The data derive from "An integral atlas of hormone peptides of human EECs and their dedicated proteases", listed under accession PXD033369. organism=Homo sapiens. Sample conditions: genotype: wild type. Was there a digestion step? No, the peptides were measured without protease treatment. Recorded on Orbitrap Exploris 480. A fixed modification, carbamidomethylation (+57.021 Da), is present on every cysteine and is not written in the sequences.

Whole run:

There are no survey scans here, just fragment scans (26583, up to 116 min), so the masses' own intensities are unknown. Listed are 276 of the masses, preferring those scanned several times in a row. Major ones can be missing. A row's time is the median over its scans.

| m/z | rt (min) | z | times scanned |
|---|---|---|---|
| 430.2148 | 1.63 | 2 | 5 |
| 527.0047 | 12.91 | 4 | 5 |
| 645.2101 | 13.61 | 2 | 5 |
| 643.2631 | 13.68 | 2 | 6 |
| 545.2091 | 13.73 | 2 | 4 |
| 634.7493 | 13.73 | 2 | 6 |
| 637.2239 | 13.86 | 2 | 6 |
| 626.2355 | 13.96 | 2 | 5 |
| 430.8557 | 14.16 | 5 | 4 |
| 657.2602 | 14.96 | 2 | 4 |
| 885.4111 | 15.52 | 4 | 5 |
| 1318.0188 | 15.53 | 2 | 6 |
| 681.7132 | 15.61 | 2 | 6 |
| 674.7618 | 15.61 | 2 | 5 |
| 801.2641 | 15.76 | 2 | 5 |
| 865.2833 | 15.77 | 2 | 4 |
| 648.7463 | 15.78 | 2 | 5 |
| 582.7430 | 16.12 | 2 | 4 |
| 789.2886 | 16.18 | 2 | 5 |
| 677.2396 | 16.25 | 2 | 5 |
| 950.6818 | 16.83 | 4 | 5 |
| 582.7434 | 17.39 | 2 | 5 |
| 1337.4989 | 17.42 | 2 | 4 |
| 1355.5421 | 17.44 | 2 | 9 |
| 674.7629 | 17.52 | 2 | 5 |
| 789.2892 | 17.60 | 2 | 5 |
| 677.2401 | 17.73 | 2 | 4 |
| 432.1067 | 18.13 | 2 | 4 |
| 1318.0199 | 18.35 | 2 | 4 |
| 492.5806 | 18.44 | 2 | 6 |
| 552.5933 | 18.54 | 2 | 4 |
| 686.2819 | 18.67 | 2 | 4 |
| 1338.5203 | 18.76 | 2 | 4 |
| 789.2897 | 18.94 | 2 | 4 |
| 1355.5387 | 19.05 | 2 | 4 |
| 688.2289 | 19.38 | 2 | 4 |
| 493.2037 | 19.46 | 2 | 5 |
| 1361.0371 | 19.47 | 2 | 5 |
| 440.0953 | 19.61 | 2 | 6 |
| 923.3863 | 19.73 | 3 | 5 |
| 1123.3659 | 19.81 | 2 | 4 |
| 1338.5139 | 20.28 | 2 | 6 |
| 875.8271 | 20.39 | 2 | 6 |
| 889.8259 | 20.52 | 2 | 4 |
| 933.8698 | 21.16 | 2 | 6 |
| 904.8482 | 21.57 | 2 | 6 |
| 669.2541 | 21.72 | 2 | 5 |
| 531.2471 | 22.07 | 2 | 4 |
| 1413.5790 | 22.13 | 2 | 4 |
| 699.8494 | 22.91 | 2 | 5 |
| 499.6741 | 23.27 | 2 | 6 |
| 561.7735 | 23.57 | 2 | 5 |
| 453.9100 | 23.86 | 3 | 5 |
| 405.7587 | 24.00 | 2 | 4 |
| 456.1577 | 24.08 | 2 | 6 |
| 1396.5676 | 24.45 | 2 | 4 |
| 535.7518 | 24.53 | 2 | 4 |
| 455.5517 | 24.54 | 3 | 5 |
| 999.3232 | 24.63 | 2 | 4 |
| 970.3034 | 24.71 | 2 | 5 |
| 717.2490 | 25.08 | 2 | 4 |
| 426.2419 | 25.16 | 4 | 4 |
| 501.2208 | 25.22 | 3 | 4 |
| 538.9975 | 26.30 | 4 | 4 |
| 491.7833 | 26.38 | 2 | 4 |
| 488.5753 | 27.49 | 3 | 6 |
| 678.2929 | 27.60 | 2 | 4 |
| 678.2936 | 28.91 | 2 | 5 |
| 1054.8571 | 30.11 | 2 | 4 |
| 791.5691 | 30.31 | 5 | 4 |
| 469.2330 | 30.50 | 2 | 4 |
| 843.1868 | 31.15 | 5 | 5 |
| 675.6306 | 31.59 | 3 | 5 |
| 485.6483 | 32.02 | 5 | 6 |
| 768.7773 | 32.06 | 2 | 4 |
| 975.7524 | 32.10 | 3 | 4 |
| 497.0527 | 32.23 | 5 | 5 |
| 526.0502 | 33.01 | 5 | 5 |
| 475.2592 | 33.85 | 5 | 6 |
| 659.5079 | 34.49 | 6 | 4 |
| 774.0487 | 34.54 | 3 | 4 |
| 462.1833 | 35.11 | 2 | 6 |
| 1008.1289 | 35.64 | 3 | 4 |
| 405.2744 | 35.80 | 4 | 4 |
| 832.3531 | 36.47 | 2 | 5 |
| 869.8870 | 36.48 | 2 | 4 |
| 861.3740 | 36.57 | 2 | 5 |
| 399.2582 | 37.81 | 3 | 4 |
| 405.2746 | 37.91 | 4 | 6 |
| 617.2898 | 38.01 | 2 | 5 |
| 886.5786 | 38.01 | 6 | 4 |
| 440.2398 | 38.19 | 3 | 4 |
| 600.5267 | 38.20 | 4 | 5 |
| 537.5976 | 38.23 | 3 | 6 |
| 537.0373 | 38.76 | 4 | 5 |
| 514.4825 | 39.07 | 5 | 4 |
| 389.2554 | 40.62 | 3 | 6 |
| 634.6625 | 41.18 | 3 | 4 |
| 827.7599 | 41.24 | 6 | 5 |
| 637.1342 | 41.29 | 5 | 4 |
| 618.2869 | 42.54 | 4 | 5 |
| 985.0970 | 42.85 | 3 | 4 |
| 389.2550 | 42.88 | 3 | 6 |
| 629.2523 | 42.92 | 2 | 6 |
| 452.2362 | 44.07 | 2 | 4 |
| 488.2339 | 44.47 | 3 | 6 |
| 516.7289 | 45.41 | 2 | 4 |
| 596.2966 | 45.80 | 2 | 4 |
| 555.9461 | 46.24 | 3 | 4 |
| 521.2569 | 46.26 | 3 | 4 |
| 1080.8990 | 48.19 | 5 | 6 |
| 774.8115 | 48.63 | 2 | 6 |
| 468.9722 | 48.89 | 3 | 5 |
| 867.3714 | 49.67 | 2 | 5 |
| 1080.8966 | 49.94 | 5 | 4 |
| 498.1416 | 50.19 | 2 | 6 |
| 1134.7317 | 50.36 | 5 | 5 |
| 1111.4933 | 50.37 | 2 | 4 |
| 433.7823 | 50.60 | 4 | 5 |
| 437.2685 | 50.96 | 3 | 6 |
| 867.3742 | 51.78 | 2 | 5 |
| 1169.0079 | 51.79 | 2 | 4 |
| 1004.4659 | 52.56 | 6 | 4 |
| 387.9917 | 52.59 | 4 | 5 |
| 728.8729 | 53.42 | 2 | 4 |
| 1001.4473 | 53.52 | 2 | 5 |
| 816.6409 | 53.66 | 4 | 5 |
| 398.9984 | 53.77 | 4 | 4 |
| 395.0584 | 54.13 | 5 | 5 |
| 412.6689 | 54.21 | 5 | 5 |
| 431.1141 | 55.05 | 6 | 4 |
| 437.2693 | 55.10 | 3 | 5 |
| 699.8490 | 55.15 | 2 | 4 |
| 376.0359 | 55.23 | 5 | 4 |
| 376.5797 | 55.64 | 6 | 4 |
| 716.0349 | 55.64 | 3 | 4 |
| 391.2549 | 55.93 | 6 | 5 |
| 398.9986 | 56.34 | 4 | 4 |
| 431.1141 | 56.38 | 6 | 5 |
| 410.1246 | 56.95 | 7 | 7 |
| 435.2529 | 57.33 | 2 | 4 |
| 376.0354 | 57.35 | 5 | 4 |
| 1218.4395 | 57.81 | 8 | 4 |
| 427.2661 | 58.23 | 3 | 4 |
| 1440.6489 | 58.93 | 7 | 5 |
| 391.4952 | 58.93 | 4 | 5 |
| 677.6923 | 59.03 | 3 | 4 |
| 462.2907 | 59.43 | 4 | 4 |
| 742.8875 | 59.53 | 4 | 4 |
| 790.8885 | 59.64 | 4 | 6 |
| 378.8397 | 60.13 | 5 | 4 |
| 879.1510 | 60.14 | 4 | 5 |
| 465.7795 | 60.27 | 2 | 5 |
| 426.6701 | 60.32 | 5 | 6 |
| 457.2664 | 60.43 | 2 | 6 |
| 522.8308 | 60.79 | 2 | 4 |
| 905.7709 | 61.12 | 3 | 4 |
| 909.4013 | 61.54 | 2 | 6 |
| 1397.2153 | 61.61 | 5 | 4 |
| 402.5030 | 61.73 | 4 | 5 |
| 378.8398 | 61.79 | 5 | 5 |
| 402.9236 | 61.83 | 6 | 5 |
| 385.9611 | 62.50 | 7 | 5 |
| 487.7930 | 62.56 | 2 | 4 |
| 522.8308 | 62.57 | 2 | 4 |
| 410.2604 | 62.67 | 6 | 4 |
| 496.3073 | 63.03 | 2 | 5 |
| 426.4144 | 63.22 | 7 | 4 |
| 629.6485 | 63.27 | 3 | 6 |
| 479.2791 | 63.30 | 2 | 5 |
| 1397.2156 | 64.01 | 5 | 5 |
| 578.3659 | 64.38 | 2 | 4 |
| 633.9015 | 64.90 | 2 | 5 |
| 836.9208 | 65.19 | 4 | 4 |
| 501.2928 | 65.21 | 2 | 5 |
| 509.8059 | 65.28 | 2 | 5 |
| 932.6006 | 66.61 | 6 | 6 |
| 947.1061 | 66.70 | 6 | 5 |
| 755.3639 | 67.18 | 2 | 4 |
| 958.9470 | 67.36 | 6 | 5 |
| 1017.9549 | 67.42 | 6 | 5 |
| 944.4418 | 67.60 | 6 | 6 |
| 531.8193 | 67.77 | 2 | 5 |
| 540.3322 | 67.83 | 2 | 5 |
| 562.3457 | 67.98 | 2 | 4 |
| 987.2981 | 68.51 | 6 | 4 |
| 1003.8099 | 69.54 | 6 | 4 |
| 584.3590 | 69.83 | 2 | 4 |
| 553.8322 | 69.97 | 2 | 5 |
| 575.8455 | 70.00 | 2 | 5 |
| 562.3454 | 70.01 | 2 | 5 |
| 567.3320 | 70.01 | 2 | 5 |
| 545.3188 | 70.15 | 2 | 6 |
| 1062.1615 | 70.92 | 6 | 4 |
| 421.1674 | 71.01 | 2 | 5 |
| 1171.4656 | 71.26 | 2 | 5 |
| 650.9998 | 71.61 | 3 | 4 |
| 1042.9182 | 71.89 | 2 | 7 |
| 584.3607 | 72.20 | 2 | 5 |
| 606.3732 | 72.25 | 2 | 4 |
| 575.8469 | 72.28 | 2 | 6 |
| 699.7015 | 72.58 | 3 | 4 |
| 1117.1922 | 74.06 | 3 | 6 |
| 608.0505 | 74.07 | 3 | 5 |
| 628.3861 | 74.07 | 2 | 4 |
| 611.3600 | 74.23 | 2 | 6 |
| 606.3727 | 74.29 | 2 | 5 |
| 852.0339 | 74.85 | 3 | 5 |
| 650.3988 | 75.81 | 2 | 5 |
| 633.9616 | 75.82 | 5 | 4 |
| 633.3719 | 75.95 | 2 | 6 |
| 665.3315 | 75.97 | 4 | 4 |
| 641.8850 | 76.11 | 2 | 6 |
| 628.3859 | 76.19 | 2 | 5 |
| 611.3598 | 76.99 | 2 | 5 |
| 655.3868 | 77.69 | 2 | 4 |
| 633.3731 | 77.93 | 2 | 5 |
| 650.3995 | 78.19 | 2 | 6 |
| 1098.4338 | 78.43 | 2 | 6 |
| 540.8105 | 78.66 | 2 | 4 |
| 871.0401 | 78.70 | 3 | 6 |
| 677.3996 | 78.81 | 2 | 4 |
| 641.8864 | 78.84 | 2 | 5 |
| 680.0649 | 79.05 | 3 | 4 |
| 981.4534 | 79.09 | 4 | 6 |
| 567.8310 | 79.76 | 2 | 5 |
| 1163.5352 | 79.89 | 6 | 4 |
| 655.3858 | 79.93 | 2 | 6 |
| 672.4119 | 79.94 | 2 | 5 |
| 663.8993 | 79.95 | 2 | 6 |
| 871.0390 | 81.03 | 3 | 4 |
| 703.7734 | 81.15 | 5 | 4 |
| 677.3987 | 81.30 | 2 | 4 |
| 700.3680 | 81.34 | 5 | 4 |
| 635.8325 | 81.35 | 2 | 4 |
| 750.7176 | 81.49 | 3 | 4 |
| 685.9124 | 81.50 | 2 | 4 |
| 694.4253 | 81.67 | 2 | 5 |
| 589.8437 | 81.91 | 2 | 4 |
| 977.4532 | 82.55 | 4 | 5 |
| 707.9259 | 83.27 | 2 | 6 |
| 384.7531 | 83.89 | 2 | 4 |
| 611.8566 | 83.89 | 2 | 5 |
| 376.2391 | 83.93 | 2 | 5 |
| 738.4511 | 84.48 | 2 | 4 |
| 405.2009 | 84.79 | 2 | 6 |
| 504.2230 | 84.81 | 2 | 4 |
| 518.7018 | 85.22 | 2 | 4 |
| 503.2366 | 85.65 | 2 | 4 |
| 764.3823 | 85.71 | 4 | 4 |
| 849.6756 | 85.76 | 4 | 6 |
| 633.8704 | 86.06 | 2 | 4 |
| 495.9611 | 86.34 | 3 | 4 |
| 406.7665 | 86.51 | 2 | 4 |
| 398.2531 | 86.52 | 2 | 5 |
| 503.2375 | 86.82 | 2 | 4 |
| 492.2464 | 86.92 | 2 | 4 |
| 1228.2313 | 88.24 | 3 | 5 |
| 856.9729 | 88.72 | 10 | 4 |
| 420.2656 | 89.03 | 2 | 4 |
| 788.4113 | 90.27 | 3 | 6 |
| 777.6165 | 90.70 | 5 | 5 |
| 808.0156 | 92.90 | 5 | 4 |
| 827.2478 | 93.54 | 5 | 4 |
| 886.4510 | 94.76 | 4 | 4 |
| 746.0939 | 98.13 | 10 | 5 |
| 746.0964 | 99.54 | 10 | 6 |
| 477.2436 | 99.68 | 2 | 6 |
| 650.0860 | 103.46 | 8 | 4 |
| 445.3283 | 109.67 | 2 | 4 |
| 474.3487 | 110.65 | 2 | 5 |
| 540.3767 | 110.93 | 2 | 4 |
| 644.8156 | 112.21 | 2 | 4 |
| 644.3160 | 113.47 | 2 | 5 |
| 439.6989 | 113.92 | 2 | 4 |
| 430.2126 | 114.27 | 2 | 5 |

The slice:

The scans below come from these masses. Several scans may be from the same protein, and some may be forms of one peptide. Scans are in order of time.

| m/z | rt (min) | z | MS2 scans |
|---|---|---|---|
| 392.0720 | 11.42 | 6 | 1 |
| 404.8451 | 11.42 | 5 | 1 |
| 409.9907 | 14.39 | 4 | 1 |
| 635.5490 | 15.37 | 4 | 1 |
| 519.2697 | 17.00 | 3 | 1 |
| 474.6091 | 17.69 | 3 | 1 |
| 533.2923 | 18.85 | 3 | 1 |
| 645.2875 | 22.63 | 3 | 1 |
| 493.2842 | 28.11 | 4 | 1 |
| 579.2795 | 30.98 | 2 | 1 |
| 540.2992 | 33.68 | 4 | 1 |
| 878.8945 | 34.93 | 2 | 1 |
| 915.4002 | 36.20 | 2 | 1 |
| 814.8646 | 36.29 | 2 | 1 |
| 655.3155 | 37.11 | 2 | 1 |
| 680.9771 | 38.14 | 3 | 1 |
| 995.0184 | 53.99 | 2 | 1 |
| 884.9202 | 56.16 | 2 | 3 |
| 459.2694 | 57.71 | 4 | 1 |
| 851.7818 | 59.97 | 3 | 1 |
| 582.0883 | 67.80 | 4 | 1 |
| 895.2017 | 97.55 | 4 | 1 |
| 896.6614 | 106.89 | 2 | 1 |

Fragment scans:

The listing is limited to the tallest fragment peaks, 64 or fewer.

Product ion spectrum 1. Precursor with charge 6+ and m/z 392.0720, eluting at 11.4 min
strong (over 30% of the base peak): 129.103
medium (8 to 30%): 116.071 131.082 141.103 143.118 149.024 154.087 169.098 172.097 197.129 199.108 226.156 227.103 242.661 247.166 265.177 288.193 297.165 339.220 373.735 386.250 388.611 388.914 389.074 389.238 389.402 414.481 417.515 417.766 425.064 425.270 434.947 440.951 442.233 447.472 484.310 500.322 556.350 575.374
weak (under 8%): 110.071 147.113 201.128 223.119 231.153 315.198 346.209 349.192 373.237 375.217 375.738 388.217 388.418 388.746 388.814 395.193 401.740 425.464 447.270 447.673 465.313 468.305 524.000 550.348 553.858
Fragment assignments: 129.103 (y1-18) | 227.103 (b2) | 425.270 (y12^3) | 500.322 (y14^3) | 199.108 (a2) | 556.350 (y16^3) | 346.209 (y3) | 395.193 (b4) | 373.237 (y7^2) | 147.113 (y1) | 524.000 (y15^3)
Proposed sequence: PEPAKSAPAPKKGSKKAVTKAQK [90%]
Source protein: Histone H2B type 1-C/E/F/G/I (H2BC4, P62807) (or a close relative)

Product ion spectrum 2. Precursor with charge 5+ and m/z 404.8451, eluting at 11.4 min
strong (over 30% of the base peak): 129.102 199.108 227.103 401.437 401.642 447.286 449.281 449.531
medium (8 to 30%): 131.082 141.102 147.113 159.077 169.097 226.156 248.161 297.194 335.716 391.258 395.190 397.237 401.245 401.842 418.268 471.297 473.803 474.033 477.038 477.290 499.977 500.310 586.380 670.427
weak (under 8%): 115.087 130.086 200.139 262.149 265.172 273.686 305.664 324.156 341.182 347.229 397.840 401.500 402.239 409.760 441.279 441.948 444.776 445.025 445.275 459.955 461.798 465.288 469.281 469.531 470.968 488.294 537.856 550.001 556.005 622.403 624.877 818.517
Against scan 1, this peptide measures about 327.20 Da lighter. Shared peaks include scan 1's b2, b4 and y1. Moved by the same mass, divided by the ion's charge: that scan's y14^3 to 391.258 (y11^3 here), y16^3 to 447.286 (y13^3 here).
Fragment assignments: 129.102 (y1-18) | 447.286 (y13^3) | 401.642 (precursor-17^5 M+1) | 227.103 (b2) | 401.437 (precursor-17^5) | 199.108 (a2) | 401.245 (precursor-18^5) | 586.380 (y11^2) | 670.427 (y13^2) | 500.310 (y15^3 M+1) | 141.102 (int PA-28) | 418.268 (y4) | 473.803 (y9^2) | 169.097 (int PA) | 395.190 (b4) | 499.977 (y15^3) | 131.082 (int SA-28) | 226.156 (int PK) | 401.842 (precursor-17^5 M+2) | 391.258 (y11^3) | 147.113 (y1) | 248.161 (y2) | 159.077 (int SA) | 297.194 (int PAK) | 409.760 (y8^2) | 130.086 (y1-17) | 341.182 (b7^2) | 537.856 (y10^2) | 273.686 (y5^2) | 305.664 (b6^2) | 265.172 (y5-17^2) | 324.156 (b3) | 470.968 (y14^3) | 818.517 (y8) | 347.229 (y3) | 465.288 (y9-17^2) | 262.149 (b5^2) | 200.139 (int AK)
Proposed sequence: PEPAKSAPAPKKGSKKAVTK [99%]
Source protein: Histone H2B type 1-C/E/F/G/I (H2BC4, P62807) (or a close relative)

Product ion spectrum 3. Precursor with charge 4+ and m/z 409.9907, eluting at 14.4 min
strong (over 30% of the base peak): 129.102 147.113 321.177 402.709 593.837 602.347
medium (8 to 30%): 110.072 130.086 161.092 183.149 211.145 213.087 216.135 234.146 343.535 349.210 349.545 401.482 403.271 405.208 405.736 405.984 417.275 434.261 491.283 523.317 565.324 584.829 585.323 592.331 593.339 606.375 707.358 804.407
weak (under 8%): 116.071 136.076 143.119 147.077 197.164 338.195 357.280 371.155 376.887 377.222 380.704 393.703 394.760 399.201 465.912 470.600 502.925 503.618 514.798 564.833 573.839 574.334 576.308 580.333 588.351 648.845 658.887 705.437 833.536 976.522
Fragment assignments: 321.177 (y3) | 129.102 (y1-18) | 602.347 (b11^2) | 593.837 (b11-17^2) | 402.709 (y8^2) | 147.113 (y1) | 593.339 (b11-18^2) | 234.146 (y2) | 405.984 (precursor-17^4 M+1) | 491.283 (y5) | 405.736 (precursor-17^4) | 130.086 (y1-17) | 110.072 (immonium H) | 417.275 (b7^2) | 592.331 (y6) | 523.317 (b9^2) | 434.261 (y4) | 349.545 (b9^3 M+1) | 707.358 (y7) | 213.087 (int PD) | 349.210 (b9^3) | 804.407 (y8) | 161.092 (y3^2) | 216.135 (y2-18) | 211.145 (b2-17) | 565.324 (b10-17^2) | 393.703 (y8-18^2) | 833.536 (b7) | 503.618 (y14^3) | 371.155 (int PDTG) | 470.600 (y13^3) | 514.798 (b9-17^2) | 658.887 (b12^2) | 573.839 (b10^2) | 564.833 (b10-18^2) | 648.845 (y12^2)
Proposed sequence: KVLKQVHPDTGISSK [99%]
Source protein: Histone H2B type 1-C/E/F/G/I (H2BC4, P62807) (or a close relative)

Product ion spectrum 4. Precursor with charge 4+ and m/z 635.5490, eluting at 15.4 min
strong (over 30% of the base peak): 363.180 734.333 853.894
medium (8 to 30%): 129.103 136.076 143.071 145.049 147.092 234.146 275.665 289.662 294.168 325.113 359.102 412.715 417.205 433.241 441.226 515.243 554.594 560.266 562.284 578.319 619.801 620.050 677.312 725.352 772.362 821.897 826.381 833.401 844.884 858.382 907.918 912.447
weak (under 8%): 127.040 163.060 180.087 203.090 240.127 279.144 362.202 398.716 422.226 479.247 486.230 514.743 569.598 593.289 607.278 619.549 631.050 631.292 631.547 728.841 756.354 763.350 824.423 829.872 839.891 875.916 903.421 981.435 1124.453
Fragment assignments: 734.333 (y12^2) | 772.362 (b13^2) | 560.266 (y5-18) | 907.918 (b15^2) | 441.226 (y7^2) | 515.243 (b13^3) | 725.352 (y6) | 763.350 (b13-18^2) | 829.872 (b14^2) | 631.292 (precursor-17^4) | 728.841 (b12^2) | 631.547 (precursor-17^4 M+1) | 631.050 (precursor-18^4) | 486.230 (b12^3)
Proposed sequence: KAWLMNSIQSHCSDRFTPVDF [25%]
Source protein: Nuclear RNA export factor 2 (NXF2, Q9GZY0), if the peptide is right

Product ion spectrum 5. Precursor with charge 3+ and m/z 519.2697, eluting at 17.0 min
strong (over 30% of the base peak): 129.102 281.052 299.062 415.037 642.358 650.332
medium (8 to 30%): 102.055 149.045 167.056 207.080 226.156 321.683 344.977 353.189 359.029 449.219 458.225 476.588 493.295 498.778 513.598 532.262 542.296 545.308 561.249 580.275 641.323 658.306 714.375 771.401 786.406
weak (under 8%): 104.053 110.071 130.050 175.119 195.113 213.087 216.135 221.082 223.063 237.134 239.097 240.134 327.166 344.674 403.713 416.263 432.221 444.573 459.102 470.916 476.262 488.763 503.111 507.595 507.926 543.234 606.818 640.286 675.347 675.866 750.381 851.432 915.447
Fragment assignments: 650.332 (y13^2) | 513.598 (precursor-17^3) | 493.295 (b4) | 580.275 (y6) | 532.262 (y11^2) | 449.219 (int VHPD) | 207.080 (y2) | 353.189 (b6^2) | 641.323 (y13-18^2) | 675.347 (y7-18) | 240.134 (b2-17) | 344.674 (b6-17^2) | 104.053 (immonium M) | 110.071 (immonium H) | 432.221 (b8^2) | 476.262 (b4-17) | 403.713 (b7^2) | 488.763 (b9^2) | 750.381 (y8) | 851.432 (y9)
Proposed sequence: KQVHPDTGISSKAMG [99%]
Source protein: Histone H2B type 1-C/E/F/G/I (H2BC4, P62807) (or a close relative)

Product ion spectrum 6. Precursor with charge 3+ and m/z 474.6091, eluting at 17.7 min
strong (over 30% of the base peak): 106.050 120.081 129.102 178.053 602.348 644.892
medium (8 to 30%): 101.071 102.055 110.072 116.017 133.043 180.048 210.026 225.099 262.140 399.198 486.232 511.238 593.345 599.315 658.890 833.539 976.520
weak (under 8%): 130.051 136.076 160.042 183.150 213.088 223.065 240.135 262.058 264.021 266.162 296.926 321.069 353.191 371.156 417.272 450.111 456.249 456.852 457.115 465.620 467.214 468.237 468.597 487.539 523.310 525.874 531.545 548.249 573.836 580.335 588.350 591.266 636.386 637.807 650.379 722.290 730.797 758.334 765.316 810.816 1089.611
Relative to scan 3, the neutral mass is about 215.13 Da lighter. The peaks in common include that scan's b7, b7^2, b9^2, b10^2, b11^2 and b12^2. Moved by the same mass: that scan's y3 to 106.050 (y1 here).
Fragment assignments: 106.050 (y1) | 602.348 (b11^2) | 658.890 (b12^2) | 110.072 (immonium H) | 593.345 (b11-18^2) | 833.539 (b7) | 101.071 (immonium Q) | 371.156 (int PDTG) | 573.836 (b10^2) | 650.379 (b12-17^2) | 417.272 (b7^2) | 468.237 (y9-18^2) | 523.310 (b9^2)
Proposed sequence: KVLKQVHPDTGIS [90%]
Source protein: Histone H2B type 1-C/E/F/G/I (H2BC4, P62807) (or a close relative)

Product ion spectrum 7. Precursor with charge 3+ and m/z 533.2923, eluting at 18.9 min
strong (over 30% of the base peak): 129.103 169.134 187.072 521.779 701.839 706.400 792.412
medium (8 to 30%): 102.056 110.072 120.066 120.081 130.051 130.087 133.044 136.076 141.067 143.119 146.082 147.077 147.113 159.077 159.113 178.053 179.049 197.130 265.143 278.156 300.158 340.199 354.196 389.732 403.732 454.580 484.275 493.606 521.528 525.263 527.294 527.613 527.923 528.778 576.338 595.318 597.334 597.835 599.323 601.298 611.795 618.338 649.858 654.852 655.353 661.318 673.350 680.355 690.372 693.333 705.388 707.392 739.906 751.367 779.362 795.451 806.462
Fragment assignments: 792.412 (y8) | 706.400 (y14^2) | 187.072 (b2) | 354.196 (b7^2) | 120.066 (y1) | 159.077 (a2) | 110.072 (immonium H) | 707.392 (b7) | 690.372 (b14^2) | 403.732 (b8^2) | 649.858 (y13^2) | 102.056 (y1-18) | 576.338 (y6) | 705.388 (y7) | 527.294 (precursor-18^3) | 618.338 (b6-18) | 527.613 (precursor-17^3) | 655.353 (b13^2 M+1) | 654.852 (b13^2) | 739.906 (b15^2) | 300.158 (b3) | 806.462 (b8)
Proposed sequence: GELAKHAVSEGTKAVT [99%]
Source protein: Histone H2B type 1-C/E/F/G/I (H2BC4, P62807) (or a close relative)

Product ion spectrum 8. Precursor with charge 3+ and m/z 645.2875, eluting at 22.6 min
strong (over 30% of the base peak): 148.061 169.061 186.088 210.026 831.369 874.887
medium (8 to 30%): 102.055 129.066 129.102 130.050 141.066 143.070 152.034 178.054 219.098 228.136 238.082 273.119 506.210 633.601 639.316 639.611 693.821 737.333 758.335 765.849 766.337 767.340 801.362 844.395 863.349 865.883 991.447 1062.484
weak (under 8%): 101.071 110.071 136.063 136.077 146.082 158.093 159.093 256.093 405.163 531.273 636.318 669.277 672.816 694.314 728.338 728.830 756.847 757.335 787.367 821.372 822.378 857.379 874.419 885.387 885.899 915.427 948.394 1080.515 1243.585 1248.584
Fragment assignments: 874.887 (y17^2) | 186.088 (b2) | 169.061 (b2-17) | 148.061 (y1) | 831.369 (y16^2) | 129.066 (int GA) | 865.883 (y17-18^2) | 767.340 (y14^2) | 102.055 (immonium E) | 130.050 (y1-18) | 1062.484 (y10) | 219.098 (y2) | 506.210 (y5) | 639.611 (precursor-17^3) | 273.119 (b3) | 758.335 (y14-18^2) | 991.447 (y9) | 863.349 (y8) | 110.071 (immonium H) | 101.071 (immonium Q) | 158.093 (a2) | 669.277 (y6) | 256.093 (b3-17) | 885.387 (b18-17^2) | 405.163 (y4) | 136.077 (immonium Y) | 159.093 (immonium W)
Proposed sequence: GQSGAGNNWAKGHYTEGAE [99%]
Source protein: Tubulin beta chain (TUBB, P07437) (or a close relative)

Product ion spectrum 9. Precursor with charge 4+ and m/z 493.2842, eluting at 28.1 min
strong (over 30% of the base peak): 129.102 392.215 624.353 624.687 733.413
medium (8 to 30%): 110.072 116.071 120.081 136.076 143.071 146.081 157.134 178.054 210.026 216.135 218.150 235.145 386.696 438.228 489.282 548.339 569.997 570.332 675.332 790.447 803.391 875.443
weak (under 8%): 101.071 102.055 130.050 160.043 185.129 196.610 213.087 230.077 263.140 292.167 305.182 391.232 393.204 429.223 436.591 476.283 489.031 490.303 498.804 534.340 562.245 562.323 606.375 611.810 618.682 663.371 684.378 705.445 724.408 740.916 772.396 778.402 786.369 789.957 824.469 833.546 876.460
Fragment assignments: 624.687 (y17^3 M+1) | 733.413 (b13^2) | 624.353 (y17^3) | 392.215 (y4) | 136.076 (immonium Y) | 438.228 (y9^2) | 570.332 (y16^3 M+1) | 235.145 (a2) | 569.997 (y16^3) | 790.447 (y15^2) | 489.282 (b13^3) | 548.339 (b9^2) | 110.072 (immonium H) | 218.150 (y2) | 875.443 (y9) | 216.135 (int SK) | 724.408 (b13-18^2) | 489.031 (precursor-17^4) | 663.371 (y7) | 101.071 (immonium Q) | 684.378 (y13^2) | 789.957 (b14^2) | 490.303 (b4) | 740.916 (y14^2) | 305.182 (y3) | 824.469 (b15-18^2) | 292.167 (int YK) | 778.402 (y8) | 436.591 (b11^3) | 611.810 (y12-17^2) | 263.140 (b2) | 562.323 (y6) | 196.610 (y4^2) | 429.223 (y9-18^2) | 391.232 (b3) | 213.087 (int PD)
Proposed sequence: VYKVLKQVHPDTGISSKA [99%]
Source protein: Histone H2B type 1-C/E/F/G/I (H2BC4, P62807) (or a close relative)

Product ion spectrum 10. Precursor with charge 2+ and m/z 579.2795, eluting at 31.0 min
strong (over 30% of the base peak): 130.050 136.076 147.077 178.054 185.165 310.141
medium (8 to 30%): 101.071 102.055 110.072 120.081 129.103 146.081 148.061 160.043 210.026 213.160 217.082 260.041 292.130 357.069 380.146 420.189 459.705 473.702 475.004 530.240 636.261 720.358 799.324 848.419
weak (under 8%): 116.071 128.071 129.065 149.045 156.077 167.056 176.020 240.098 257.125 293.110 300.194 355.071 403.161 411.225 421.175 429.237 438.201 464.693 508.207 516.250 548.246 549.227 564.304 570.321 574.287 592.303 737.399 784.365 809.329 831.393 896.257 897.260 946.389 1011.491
Fragment assignments: 147.077 (y1) | 136.076 (immonium Y) | 130.050 (y1-17) | 185.165 (a2) | 310.141 (y2) | 213.160 (b2) | 420.189 (y3-18) | 292.130 (y2-18) | 848.419 (b7) | 101.071 (immonium Q) | 217.082 (int SE) | 102.055 (immonium E) | 380.146 (int SEY) | 720.358 (b6) | 508.207 (int SEYQ) | 421.175 (y3-17) | 438.201 (y3) | 592.303 (b5) | 564.304 (a5) | 257.125 (int QQ) | 429.237 (b4) | 293.110 (y2-17) | 548.246 (y4-18) | 574.287 (b5-18) | 411.225 (b4-18) | 129.065 (y1-18) | 300.194 (b3) | 831.393 (b7-17) | 549.227 (y4-17) | 1011.491 (b8)
Proposed sequence: LVSEYQQYQ [99%]
Source protein: Tubulin beta chain (TUBB, P07437) (or a close relative)

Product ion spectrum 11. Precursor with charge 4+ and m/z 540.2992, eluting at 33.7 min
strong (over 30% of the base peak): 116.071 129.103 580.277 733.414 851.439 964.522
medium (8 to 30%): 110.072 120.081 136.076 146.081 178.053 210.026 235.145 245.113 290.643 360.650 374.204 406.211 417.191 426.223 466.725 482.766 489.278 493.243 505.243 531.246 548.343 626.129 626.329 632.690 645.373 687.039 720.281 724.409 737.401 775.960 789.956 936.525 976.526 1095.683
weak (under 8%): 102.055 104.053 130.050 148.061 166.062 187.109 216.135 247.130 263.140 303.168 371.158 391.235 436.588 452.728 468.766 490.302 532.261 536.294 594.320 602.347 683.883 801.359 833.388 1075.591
Compared with scan 9, this peptide measures about 188.06 Da heavier. The peaks in common include scan 9's b2, b3, b4, b9^2, b11^3, b13^2, b13^3 and b14^2. Moved by the same mass, divided by the ion's charge: scan 9's y2 to 406.211 (y4 here), y3 to 493.243 (y5 here), y4 to 580.277 (y6 here), y4^2 to 290.643 (y6^2 here), y7 to 851.439 (y9 here).
Fragment assignments: 733.414 (b13^2) | 580.277 (y6) | 851.439 (y9) | 724.409 (b13-18^2) | 493.243 (y5) | 136.076 (immonium Y) | 789.956 (b14^2) | 426.223 (y9^2) | 374.204 (b3-17) | 548.343 (b9^2) | 110.072 (immonium H) | 235.145 (a2) | 1095.683 (b9) | 290.643 (y6^2) | 687.039 (y19^3) | 645.373 (b11-18^2) | 406.211 (y4) | 632.690 (y18^3) | 489.278 (b13^3) | 104.053 (immonium M) | 371.158 (int PDTG) | 303.168 (int SSK) | 436.588 (b11^3) | 216.135 (int SK) | 247.130 (y5^2) | 532.261 (y11^2) | 391.235 (b3) | 263.140 (b2) | 490.302 (b4)
Proposed sequence: VYKVLKQVHPDTGISSKAMG [99%]
Source protein: Histone H2B type 1-C/E/F/G/I (H2BC4, P62807) (or a close relative)

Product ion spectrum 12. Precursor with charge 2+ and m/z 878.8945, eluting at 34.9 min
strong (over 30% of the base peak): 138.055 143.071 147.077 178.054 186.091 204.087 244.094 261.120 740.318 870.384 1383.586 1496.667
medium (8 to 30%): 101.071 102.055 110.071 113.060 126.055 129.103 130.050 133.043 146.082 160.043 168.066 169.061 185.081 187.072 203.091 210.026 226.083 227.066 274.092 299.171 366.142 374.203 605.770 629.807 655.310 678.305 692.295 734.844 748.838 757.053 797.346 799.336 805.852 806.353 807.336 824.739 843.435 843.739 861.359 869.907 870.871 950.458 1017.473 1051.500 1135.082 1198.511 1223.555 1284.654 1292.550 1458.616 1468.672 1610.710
Fragment assignments: 261.120 (y2) | 1496.667 (b14) | 186.091 (b2) | 147.077 (y1) | 244.094 (y2-17) | 870.384 (precursor-17^2) | 1383.586 (b13) | 740.318 (b7) | 806.353 (b15^2 M+1) | 950.458 (b9) | 1223.555 (b12) | 130.050 (y1-17) | 692.295 (b13^2) | 1468.672 (a14) | 1610.710 (b15) | 1051.500 (b10) | 805.852 (b15^2) | 797.346 (b15-17^2) | 299.171 (b3) | 101.071 (immonium Q) | 169.061 (b2-17) | 748.838 (b14^2) | 1017.473 (y9) | 1458.616 (y13) | 807.336 (y7) | 110.071 (immonium H) | 133.043 (immonium C(cam)) | 374.203 (y3)
Proposed sequence: GQLGSCHPLTGDCINQ [99%]
Source protein: Laminin subunit alpha-3 (LAMA3, Q16787)

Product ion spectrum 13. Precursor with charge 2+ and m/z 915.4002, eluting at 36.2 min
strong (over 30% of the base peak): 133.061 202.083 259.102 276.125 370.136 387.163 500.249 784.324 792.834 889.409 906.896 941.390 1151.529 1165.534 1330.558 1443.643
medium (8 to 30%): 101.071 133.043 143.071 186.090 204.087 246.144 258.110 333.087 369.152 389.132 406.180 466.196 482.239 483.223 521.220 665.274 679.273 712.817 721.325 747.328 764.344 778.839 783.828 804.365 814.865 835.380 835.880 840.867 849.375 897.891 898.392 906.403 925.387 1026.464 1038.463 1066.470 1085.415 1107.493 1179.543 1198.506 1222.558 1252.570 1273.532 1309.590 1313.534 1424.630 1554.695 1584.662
Fragment assignments: 1330.558 (y12) | 387.163 (b4) | 889.409 (y8) | 906.896 (precursor-17^2) | 202.083 (b2) | 1443.643 (y13) | 500.249 (b5) | 792.834 (b15^2) | 1151.529 (b11) | 133.061 (y1) | 259.102 (b3) | 370.136 (b4-17) | 784.324 (b15-17^2) | 941.390 (b9) | 1424.630 (b14) | 246.144 (y2) | 1309.590 (b13) | 679.273 (y6) | 849.375 (b16^2) | 1313.534 (y12-17) | 1273.532 (y11) | 906.403 (precursor-18^2) | 1252.570 (b12) | 483.223 (b5-17) | 369.152 (b4-18) | 840.867 (b16-17^2) | 783.828 (b15-18^2) | 333.087 (int GDC) | 133.043 (immonium C(cam)) | 1584.662 (b15) | 406.180 (y3) | 101.071 (immonium Q) | 482.239 (b5-18) | 814.865 (y15^2) | 712.817 (b14^2) | 1026.464 (y9)
Proposed sequence: SNGQLGSCHPLTGDCIN [99%]
Source protein: Laminin subunit alpha-3 (LAMA3, Q16787)

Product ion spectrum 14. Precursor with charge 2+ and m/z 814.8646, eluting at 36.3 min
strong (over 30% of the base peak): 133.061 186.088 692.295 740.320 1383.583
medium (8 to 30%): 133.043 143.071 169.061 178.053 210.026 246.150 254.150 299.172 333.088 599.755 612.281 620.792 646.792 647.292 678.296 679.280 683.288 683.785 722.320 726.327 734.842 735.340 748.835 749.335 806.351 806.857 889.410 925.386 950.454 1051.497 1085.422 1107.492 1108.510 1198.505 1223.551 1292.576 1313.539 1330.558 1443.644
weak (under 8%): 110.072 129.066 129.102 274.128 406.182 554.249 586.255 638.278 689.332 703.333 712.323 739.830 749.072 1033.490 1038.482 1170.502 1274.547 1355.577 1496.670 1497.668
Against scan 12, this peptide measures about 128.06 Da lighter. The peaks in common include scan 12's b7, b9, b10, b12, b13, b13^2, b14 and b14^2. Moved by the same mass: scan 12's y2 to 133.061 (y1 here), y3 to 246.150 (y2 here), y7 to 679.280 (y6 here), y9 to 889.410 (y8 here), y13 to 1330.558 (y12 here).
Fragment assignments: 186.088 (b2) | 133.061 (y1) | 1383.583 (b13) | 692.295 (b13^2) | 740.320 (b7) | 169.061 (b2-17) | 1223.551 (b12) | 1330.558 (y12) | 246.150 (y2) | 950.454 (b9) | 299.172 (b3) | 133.043 (immonium C(cam)) | 1051.497 (b10) | 889.410 (y8) | 683.785 (b13-17^2) | 749.335 (b14^2 M+1) | 679.280 (y6) | 806.857 (precursor-17^2 M+1) | 683.288 (b13-18^2) | 748.835 (b14^2) | 806.351 (precursor-17^2) | 333.088 (int GDC) | 1443.644 (y13) | 1108.510 (b11) | 612.281 (b12^2) | 1313.539 (y12-17) | 722.320 (y13^2) | 406.182 (y3) | 1497.668 (b14 M+1) | 1033.490 (b10-18) | 712.323 (a7) | 1496.670 (b14) | 739.830 (b14-18^2) | 110.072 (immonium H)
Proposed sequence: GQLGSCHPLTGDCIN [99%]
Source protein: Laminin subunit alpha-3 (LAMA3, Q16787)

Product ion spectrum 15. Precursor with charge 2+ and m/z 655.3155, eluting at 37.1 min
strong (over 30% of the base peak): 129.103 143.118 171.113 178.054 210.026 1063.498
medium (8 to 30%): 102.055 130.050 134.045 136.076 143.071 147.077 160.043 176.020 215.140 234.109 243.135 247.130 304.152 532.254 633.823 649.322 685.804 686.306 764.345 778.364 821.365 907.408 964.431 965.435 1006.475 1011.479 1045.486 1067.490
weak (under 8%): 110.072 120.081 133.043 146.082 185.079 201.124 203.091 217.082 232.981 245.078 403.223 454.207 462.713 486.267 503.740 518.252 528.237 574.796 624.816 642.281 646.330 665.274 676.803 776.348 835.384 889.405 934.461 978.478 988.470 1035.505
Fragment assignments: 1063.498 (b9) | 907.408 (b7) | 1006.475 (b8) | 247.130 (y2) | 1045.486 (b9-18) | 102.055 (immonium E) | 136.076 (immonium Y) | 778.364 (b6) | 134.045 (y1) | 215.140 (a2) | 649.322 (b5) | 304.152 (y3) | 1067.490 (y9) | 243.135 (b2) | 454.207 (b7^2) | 403.223 (y4) | 503.740 (b8^2) | 978.478 (a8) | 1035.505 (a9) | 988.470 (b8-18)
Proposed sequence: LEKDYEEVGID [99%]
Source protein: Tubulin alpha-4A chain (TUBA4A, P68366)

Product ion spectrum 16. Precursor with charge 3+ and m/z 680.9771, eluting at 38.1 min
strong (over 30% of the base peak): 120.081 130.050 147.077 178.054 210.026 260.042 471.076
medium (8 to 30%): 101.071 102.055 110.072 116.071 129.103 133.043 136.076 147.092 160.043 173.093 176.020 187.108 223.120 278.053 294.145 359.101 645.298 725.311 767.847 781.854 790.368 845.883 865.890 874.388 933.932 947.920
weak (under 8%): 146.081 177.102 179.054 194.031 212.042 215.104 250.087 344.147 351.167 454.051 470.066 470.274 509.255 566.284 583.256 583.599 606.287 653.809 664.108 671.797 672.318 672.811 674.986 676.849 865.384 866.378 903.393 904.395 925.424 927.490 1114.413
Fragment assignments: 147.077 (y1) | 120.081 (immonium F) | 130.050 (y1-17) | 874.388 (b15^2) | 725.311 (b12^2) | 845.883 (b14^2) | 781.854 (b13^2) | 294.145 (y2) | 101.071 (immonium Q) | 645.298 (b11^2) | 102.055 (immonium E) | 133.043 (immonium C(cam)) | 947.920 (b16^2) | 865.890 (b15-18^2 M+1) | 187.108 (a2) | 351.167 (y3) | 927.490 (b8) | 865.384 (b15-18^2) | 470.274 (b4) | 215.104 (b2)
Proposed sequence: DVVRKEAESCDCLQGFQ [99%]
Source protein: Tubulin beta chain (TUBB, P07437) (or a close relative)

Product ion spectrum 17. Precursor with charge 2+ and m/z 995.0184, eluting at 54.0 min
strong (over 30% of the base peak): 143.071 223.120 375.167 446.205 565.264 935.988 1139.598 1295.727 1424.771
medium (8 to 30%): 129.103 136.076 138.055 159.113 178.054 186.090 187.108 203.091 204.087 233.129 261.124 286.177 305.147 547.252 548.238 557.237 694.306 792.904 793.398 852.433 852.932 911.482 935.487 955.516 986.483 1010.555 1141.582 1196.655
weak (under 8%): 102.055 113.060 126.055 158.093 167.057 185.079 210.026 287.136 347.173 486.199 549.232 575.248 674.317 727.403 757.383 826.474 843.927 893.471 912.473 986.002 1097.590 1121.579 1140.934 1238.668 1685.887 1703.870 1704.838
Fragment assignments: 565.264 (y5) | 1424.771 (b14) | 375.167 (int PYN) | 935.988 (b18^2 M+1) | 1295.727 (b13) | 446.205 (int PYNA) | 187.108 (b2) | 935.487 (b18^2) | 1196.655 (b12) | 694.306 (y6) | 548.238 (y5-17) | 852.932 (y16^2 M+1) | 852.433 (y16^2) | 286.177 (b3) | 261.124 (int PY) | 159.113 (a2) | 547.252 (y5-18) | 305.147 (y3) | 233.129 (int PY-28) | 136.076 (immonium Y) | 287.136 (y3-18) | 843.927 (y16-17^2) | 1097.590 (b11) | 1703.870 (y16) | 986.002 (precursor-18^2) | 102.055 (y1-18)
Proposed sequence: SVVPSPKVSDTVVEPYNAT [90%]
Source protein: Tubulin beta chain (TUBB, P07437) (or a close relative)

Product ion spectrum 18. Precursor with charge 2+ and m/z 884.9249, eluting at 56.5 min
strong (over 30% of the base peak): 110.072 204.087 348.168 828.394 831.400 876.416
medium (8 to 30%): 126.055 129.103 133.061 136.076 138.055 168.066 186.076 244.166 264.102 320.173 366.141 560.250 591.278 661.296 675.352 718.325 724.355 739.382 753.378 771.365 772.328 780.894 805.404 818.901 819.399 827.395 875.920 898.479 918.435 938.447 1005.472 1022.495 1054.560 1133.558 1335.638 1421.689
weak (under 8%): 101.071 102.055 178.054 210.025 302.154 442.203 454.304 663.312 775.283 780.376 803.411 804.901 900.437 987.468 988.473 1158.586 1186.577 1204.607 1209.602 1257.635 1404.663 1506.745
Fragment assignments: 348.168 (b3) | 876.416 (precursor-17^2) | 110.072 (immonium H) | 831.400 (b8) | 1421.689 (y14) | 264.102 (y2) | 819.399 (b16^2 M+1) | 753.378 (b15^2) | 771.365 (y15-17^2) | 320.173 (a3) | 560.250 (b5) | 818.901 (b16^2) | 918.435 (b9) | 1005.472 (b10) | 938.447 (y9) | 718.325 (b7) | 133.061 (y1) | 1133.558 (b11) | 875.920 (precursor-18^2) | 1335.638 (b13) | 661.296 (b6) | 1186.577 (b12-18) | 1204.607 (b12) | 101.071 (immonium Q) | 900.437 (b9-18) | 988.473 (b10-18 M+1) | 803.411 (a8) | 1209.602 (y12) | 302.154 (int MGI) | 1404.663 (y14-17) | 987.468 (b10-18)
Proposed sequence: (pyro)-QVHPDTGISSKAMGIMN [99%]
Source protein: Histone H2B type 1-C/E/F/G/I (H2BC4, P62807) (or a close relative)

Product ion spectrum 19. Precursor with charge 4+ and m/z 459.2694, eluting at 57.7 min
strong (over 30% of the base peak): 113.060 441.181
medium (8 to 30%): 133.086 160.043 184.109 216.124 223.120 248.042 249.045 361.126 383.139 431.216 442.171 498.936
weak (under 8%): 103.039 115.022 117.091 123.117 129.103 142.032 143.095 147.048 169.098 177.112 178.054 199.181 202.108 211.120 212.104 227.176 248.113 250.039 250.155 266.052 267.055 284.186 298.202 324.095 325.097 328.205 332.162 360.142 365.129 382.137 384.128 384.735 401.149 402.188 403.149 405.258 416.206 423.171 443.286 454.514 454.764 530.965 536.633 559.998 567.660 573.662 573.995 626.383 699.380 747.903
Fragment assignments: 498.936 (y15^3) | 199.181 (a2) | 747.903 (y15^2) | 227.176 (b2) | 536.633 (y16^3) | 699.380 (y14^2) | 454.764 (precursor-18^4)
Proposed sequence: LLLPGELAKHAVSEGTKA [60%]
Source protein: Histone H2B type 1-C/E/F/G/I (H2BC4, P62807) (or a close relative), if the peptide is right

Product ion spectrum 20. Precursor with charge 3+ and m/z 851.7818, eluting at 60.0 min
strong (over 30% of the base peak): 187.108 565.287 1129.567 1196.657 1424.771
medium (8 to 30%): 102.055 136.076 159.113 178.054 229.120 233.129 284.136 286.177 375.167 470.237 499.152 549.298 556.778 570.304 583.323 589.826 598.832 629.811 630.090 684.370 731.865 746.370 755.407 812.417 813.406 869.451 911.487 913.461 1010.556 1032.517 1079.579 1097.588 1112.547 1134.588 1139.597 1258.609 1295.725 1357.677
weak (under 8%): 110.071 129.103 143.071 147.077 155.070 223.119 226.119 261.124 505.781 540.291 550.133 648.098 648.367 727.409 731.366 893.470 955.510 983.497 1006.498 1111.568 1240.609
Against scan 17, the neutral mass is about 564.30 Da heavier. Recurring here: that scan's b2, b3, b11, b12, b13 and b14. Moved by the same mass, divided by the ion's charge: scan 17's y3 to 869.451 (y8 here), y5 to 1129.567 (y10 here), y6 to 1258.609 (y11 here), y16^2 to 1134.588 (y21^2 here).
Fragment assignments: 1129.567 (y10) | 565.287 (y10^2) | 187.108 (b2) | 1196.657 (b12) | 1424.771 (b14) | 286.177 (b3) | 1097.588 (b11) | 869.451 (y8) | 1258.609 (y11) | 470.237 (y4) | 684.370 (y6) | 159.113 (a2) | 284.136 (y2) | 1295.725 (b13) | 755.407 (y7) | 589.826 (b12-18^2) | 1134.588 (y21^2) | 598.832 (b12^2) | 1032.517 (y9) | 233.129 (int PY-28) | 549.298 (b11^2) | 1357.677 (y12) | 1079.579 (b11-18) | 102.055 (immonium E) | 136.076 (immonium Y) | 229.120 (int VE) | 629.811 (y11^2) | 583.323 (y5) | 556.778 (y10-17^2) | 1112.547 (y10-17) | 375.167 (int PYN) | 1240.609 (y11-18) | 110.071 (immonium H) | 147.077 (y1) | 540.291 (b11-18^2) | 648.367 (b13^2) | 261.124 (int PY)
Proposed sequence: SVVPSPKVSDTVVEPYNATLSVHQ [99%]
Source protein: Tubulin beta chain (TUBB, P07437) (or a close relative)

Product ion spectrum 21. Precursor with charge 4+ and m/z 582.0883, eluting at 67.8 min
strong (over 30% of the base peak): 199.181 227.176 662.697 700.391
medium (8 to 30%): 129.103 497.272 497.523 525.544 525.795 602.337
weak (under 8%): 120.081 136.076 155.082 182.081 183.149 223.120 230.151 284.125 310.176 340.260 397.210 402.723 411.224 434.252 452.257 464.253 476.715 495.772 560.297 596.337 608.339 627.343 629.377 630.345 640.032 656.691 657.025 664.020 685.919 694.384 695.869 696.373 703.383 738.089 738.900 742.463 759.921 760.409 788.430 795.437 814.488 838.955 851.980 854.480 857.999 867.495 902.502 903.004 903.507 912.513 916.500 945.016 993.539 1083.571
Fragment assignments: 662.697 (y19^3) | 227.176 (b2) | 199.181 (a2) | 700.391 (y20^3) | 497.523 (y19^4 M+1) | 497.272 (y19^4) | 525.795 (y20^4 M+1) | 525.544 (y20^4) | 630.345 (y18^3) | 340.260 (b3) | 993.539 (y19^2) | 945.016 (y18^2) | 1083.571 (y10) | 182.081 (y1) | 136.076 (immonium Y) | 795.437 (y15^2) | 696.373 (y13^2 M+1) | 284.125 (int PGE) | 695.869 (y13^2) | 230.151 (int TK) | 310.176 (y2) | 851.980 (y16^2) | 411.224 (y3) | 738.089 (y21^3) | 759.921 (y14^2) | 867.495 (y8) | 155.082 (int PG) | 397.210 (int LPGE) | 627.343 (y12^2) | 434.252 (y8^2) | 916.500 (y17^2) | 464.253 (y13^3)
Proposed sequence: LLLPGELAKHAVSEGTKAVTKY [99%]
Source protein: Histone H2B type 1-C/E/F/G/I (H2BC4, P62807) (or a close relative)

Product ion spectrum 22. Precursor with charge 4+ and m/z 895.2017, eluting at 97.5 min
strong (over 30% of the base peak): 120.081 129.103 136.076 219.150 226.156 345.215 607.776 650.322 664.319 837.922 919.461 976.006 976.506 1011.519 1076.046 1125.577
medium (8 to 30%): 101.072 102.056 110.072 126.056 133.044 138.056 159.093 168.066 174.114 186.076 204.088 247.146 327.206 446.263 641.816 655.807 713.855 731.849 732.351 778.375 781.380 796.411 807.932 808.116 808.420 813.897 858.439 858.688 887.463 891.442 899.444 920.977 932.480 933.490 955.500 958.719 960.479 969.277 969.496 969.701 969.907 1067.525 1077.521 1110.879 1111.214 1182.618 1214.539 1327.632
Fragment assignments: none made
Proposed sequence: unassigned

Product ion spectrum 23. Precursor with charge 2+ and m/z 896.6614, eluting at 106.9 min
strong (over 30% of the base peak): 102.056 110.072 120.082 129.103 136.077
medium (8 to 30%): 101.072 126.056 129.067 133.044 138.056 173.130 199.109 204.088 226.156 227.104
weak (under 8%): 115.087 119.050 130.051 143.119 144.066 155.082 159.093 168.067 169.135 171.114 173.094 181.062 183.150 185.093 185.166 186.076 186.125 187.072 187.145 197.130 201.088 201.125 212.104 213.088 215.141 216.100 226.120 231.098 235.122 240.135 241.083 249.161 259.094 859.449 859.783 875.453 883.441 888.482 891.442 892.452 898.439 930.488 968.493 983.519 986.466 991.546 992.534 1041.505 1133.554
Fragment assignments: none made
Proposed sequence: unassigned

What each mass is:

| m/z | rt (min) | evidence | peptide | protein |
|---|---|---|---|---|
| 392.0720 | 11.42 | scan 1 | PEPAKSAPAPKKGSKKAVTKAQK | H2BC4 (or a close relative) |
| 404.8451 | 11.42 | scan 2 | PEPAKSAPAPKKGSKKAVTK | H2BC4 (or a close relative) |
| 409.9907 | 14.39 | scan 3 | KVLKQVHPDTGISSK | H2BC4 (or a close relative) |
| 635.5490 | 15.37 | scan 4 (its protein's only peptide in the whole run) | KAWLMNSIQSHCSDRFTPVDF (only a guess) | NXF2, if the peptide is right (rests on one peptide) |
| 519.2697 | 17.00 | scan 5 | KQVHPDTGISSKAMG | H2BC4 (or a close relative) |
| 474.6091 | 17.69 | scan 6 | KVLKQVHPDTGIS | H2BC4 (or a close relative) |
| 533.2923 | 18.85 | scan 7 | GELAKHAVSEGTKAVT | H2BC4 (or a close relative) |
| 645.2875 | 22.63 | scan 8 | GQSGAGNNWAKGHYTEGAE | TUBB (or a close relative) |
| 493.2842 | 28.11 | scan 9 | VYKVLKQVHPDTGISSKA | H2BC4 (or a close relative) |
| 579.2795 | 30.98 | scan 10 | LVSEYQQYQ | TUBB (or a close relative) |
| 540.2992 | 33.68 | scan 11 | VYKVLKQVHPDTGISSKAMG | H2BC4 (or a close relative) |
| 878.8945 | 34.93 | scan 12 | GQLGSCHPLTGDCINQ | LAMA3 |
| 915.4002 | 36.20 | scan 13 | SNGQLGSCHPLTGDCIN | LAMA3 |
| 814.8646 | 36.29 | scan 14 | GQLGSCHPLTGDCIN | LAMA3 |
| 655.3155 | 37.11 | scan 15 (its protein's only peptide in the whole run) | LEKDYEEVGID | TUBA4A (rests on one peptide) |
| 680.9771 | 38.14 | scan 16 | DVVRKEAESCDCLQGFQ | TUBB (or a close relative) |
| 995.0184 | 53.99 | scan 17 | SVVPSPKVSDTVVEPYNAT | TUBB (or a close relative) |
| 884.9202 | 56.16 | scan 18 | (pyro)-QVHPDTGISSKAMGIMN | H2BC4 (or a close relative) |
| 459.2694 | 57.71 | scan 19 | LLLPGELAKHAVSEGTKA (uncertain) | H2BC4 (or a close relative), if the peptide is right |
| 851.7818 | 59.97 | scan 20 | SVVPSPKVSDTVVEPYNATLSVHQ | TUBB (or a close relative) |
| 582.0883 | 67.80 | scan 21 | LLLPGELAKHAVSEGTKAVTKY | H2BC4 (or a close relative) |
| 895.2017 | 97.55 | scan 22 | unknown | - |
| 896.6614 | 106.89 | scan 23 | unknown | - |

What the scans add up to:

- Scans 1, 2, 3, 5, 6, 7, 9, 11, 18 and 21: 10 peptides of Histone H2B type 1-C/E/F/G/I (H2BC4, P62807). These scans cover residues 2-24, 42-64 and 101-122 of its 126 residues. Each could also come from a close relative. Scan 19 may belong here too.
- Scans 8, 10, 16, 17 and 20: 5 peptides of Tubulin beta chain (TUBB, P07437). These scans cover residues 93-111, 118-134, 168-191 and 418-426 of its 444 residues. Each could also come from a close relative.
- Scans 12, 13 and 14: 3 peptides of Laminin subunit alpha-3 (LAMA3, Q16787). These scans cover residues 1791-1808 of its 3333 residues.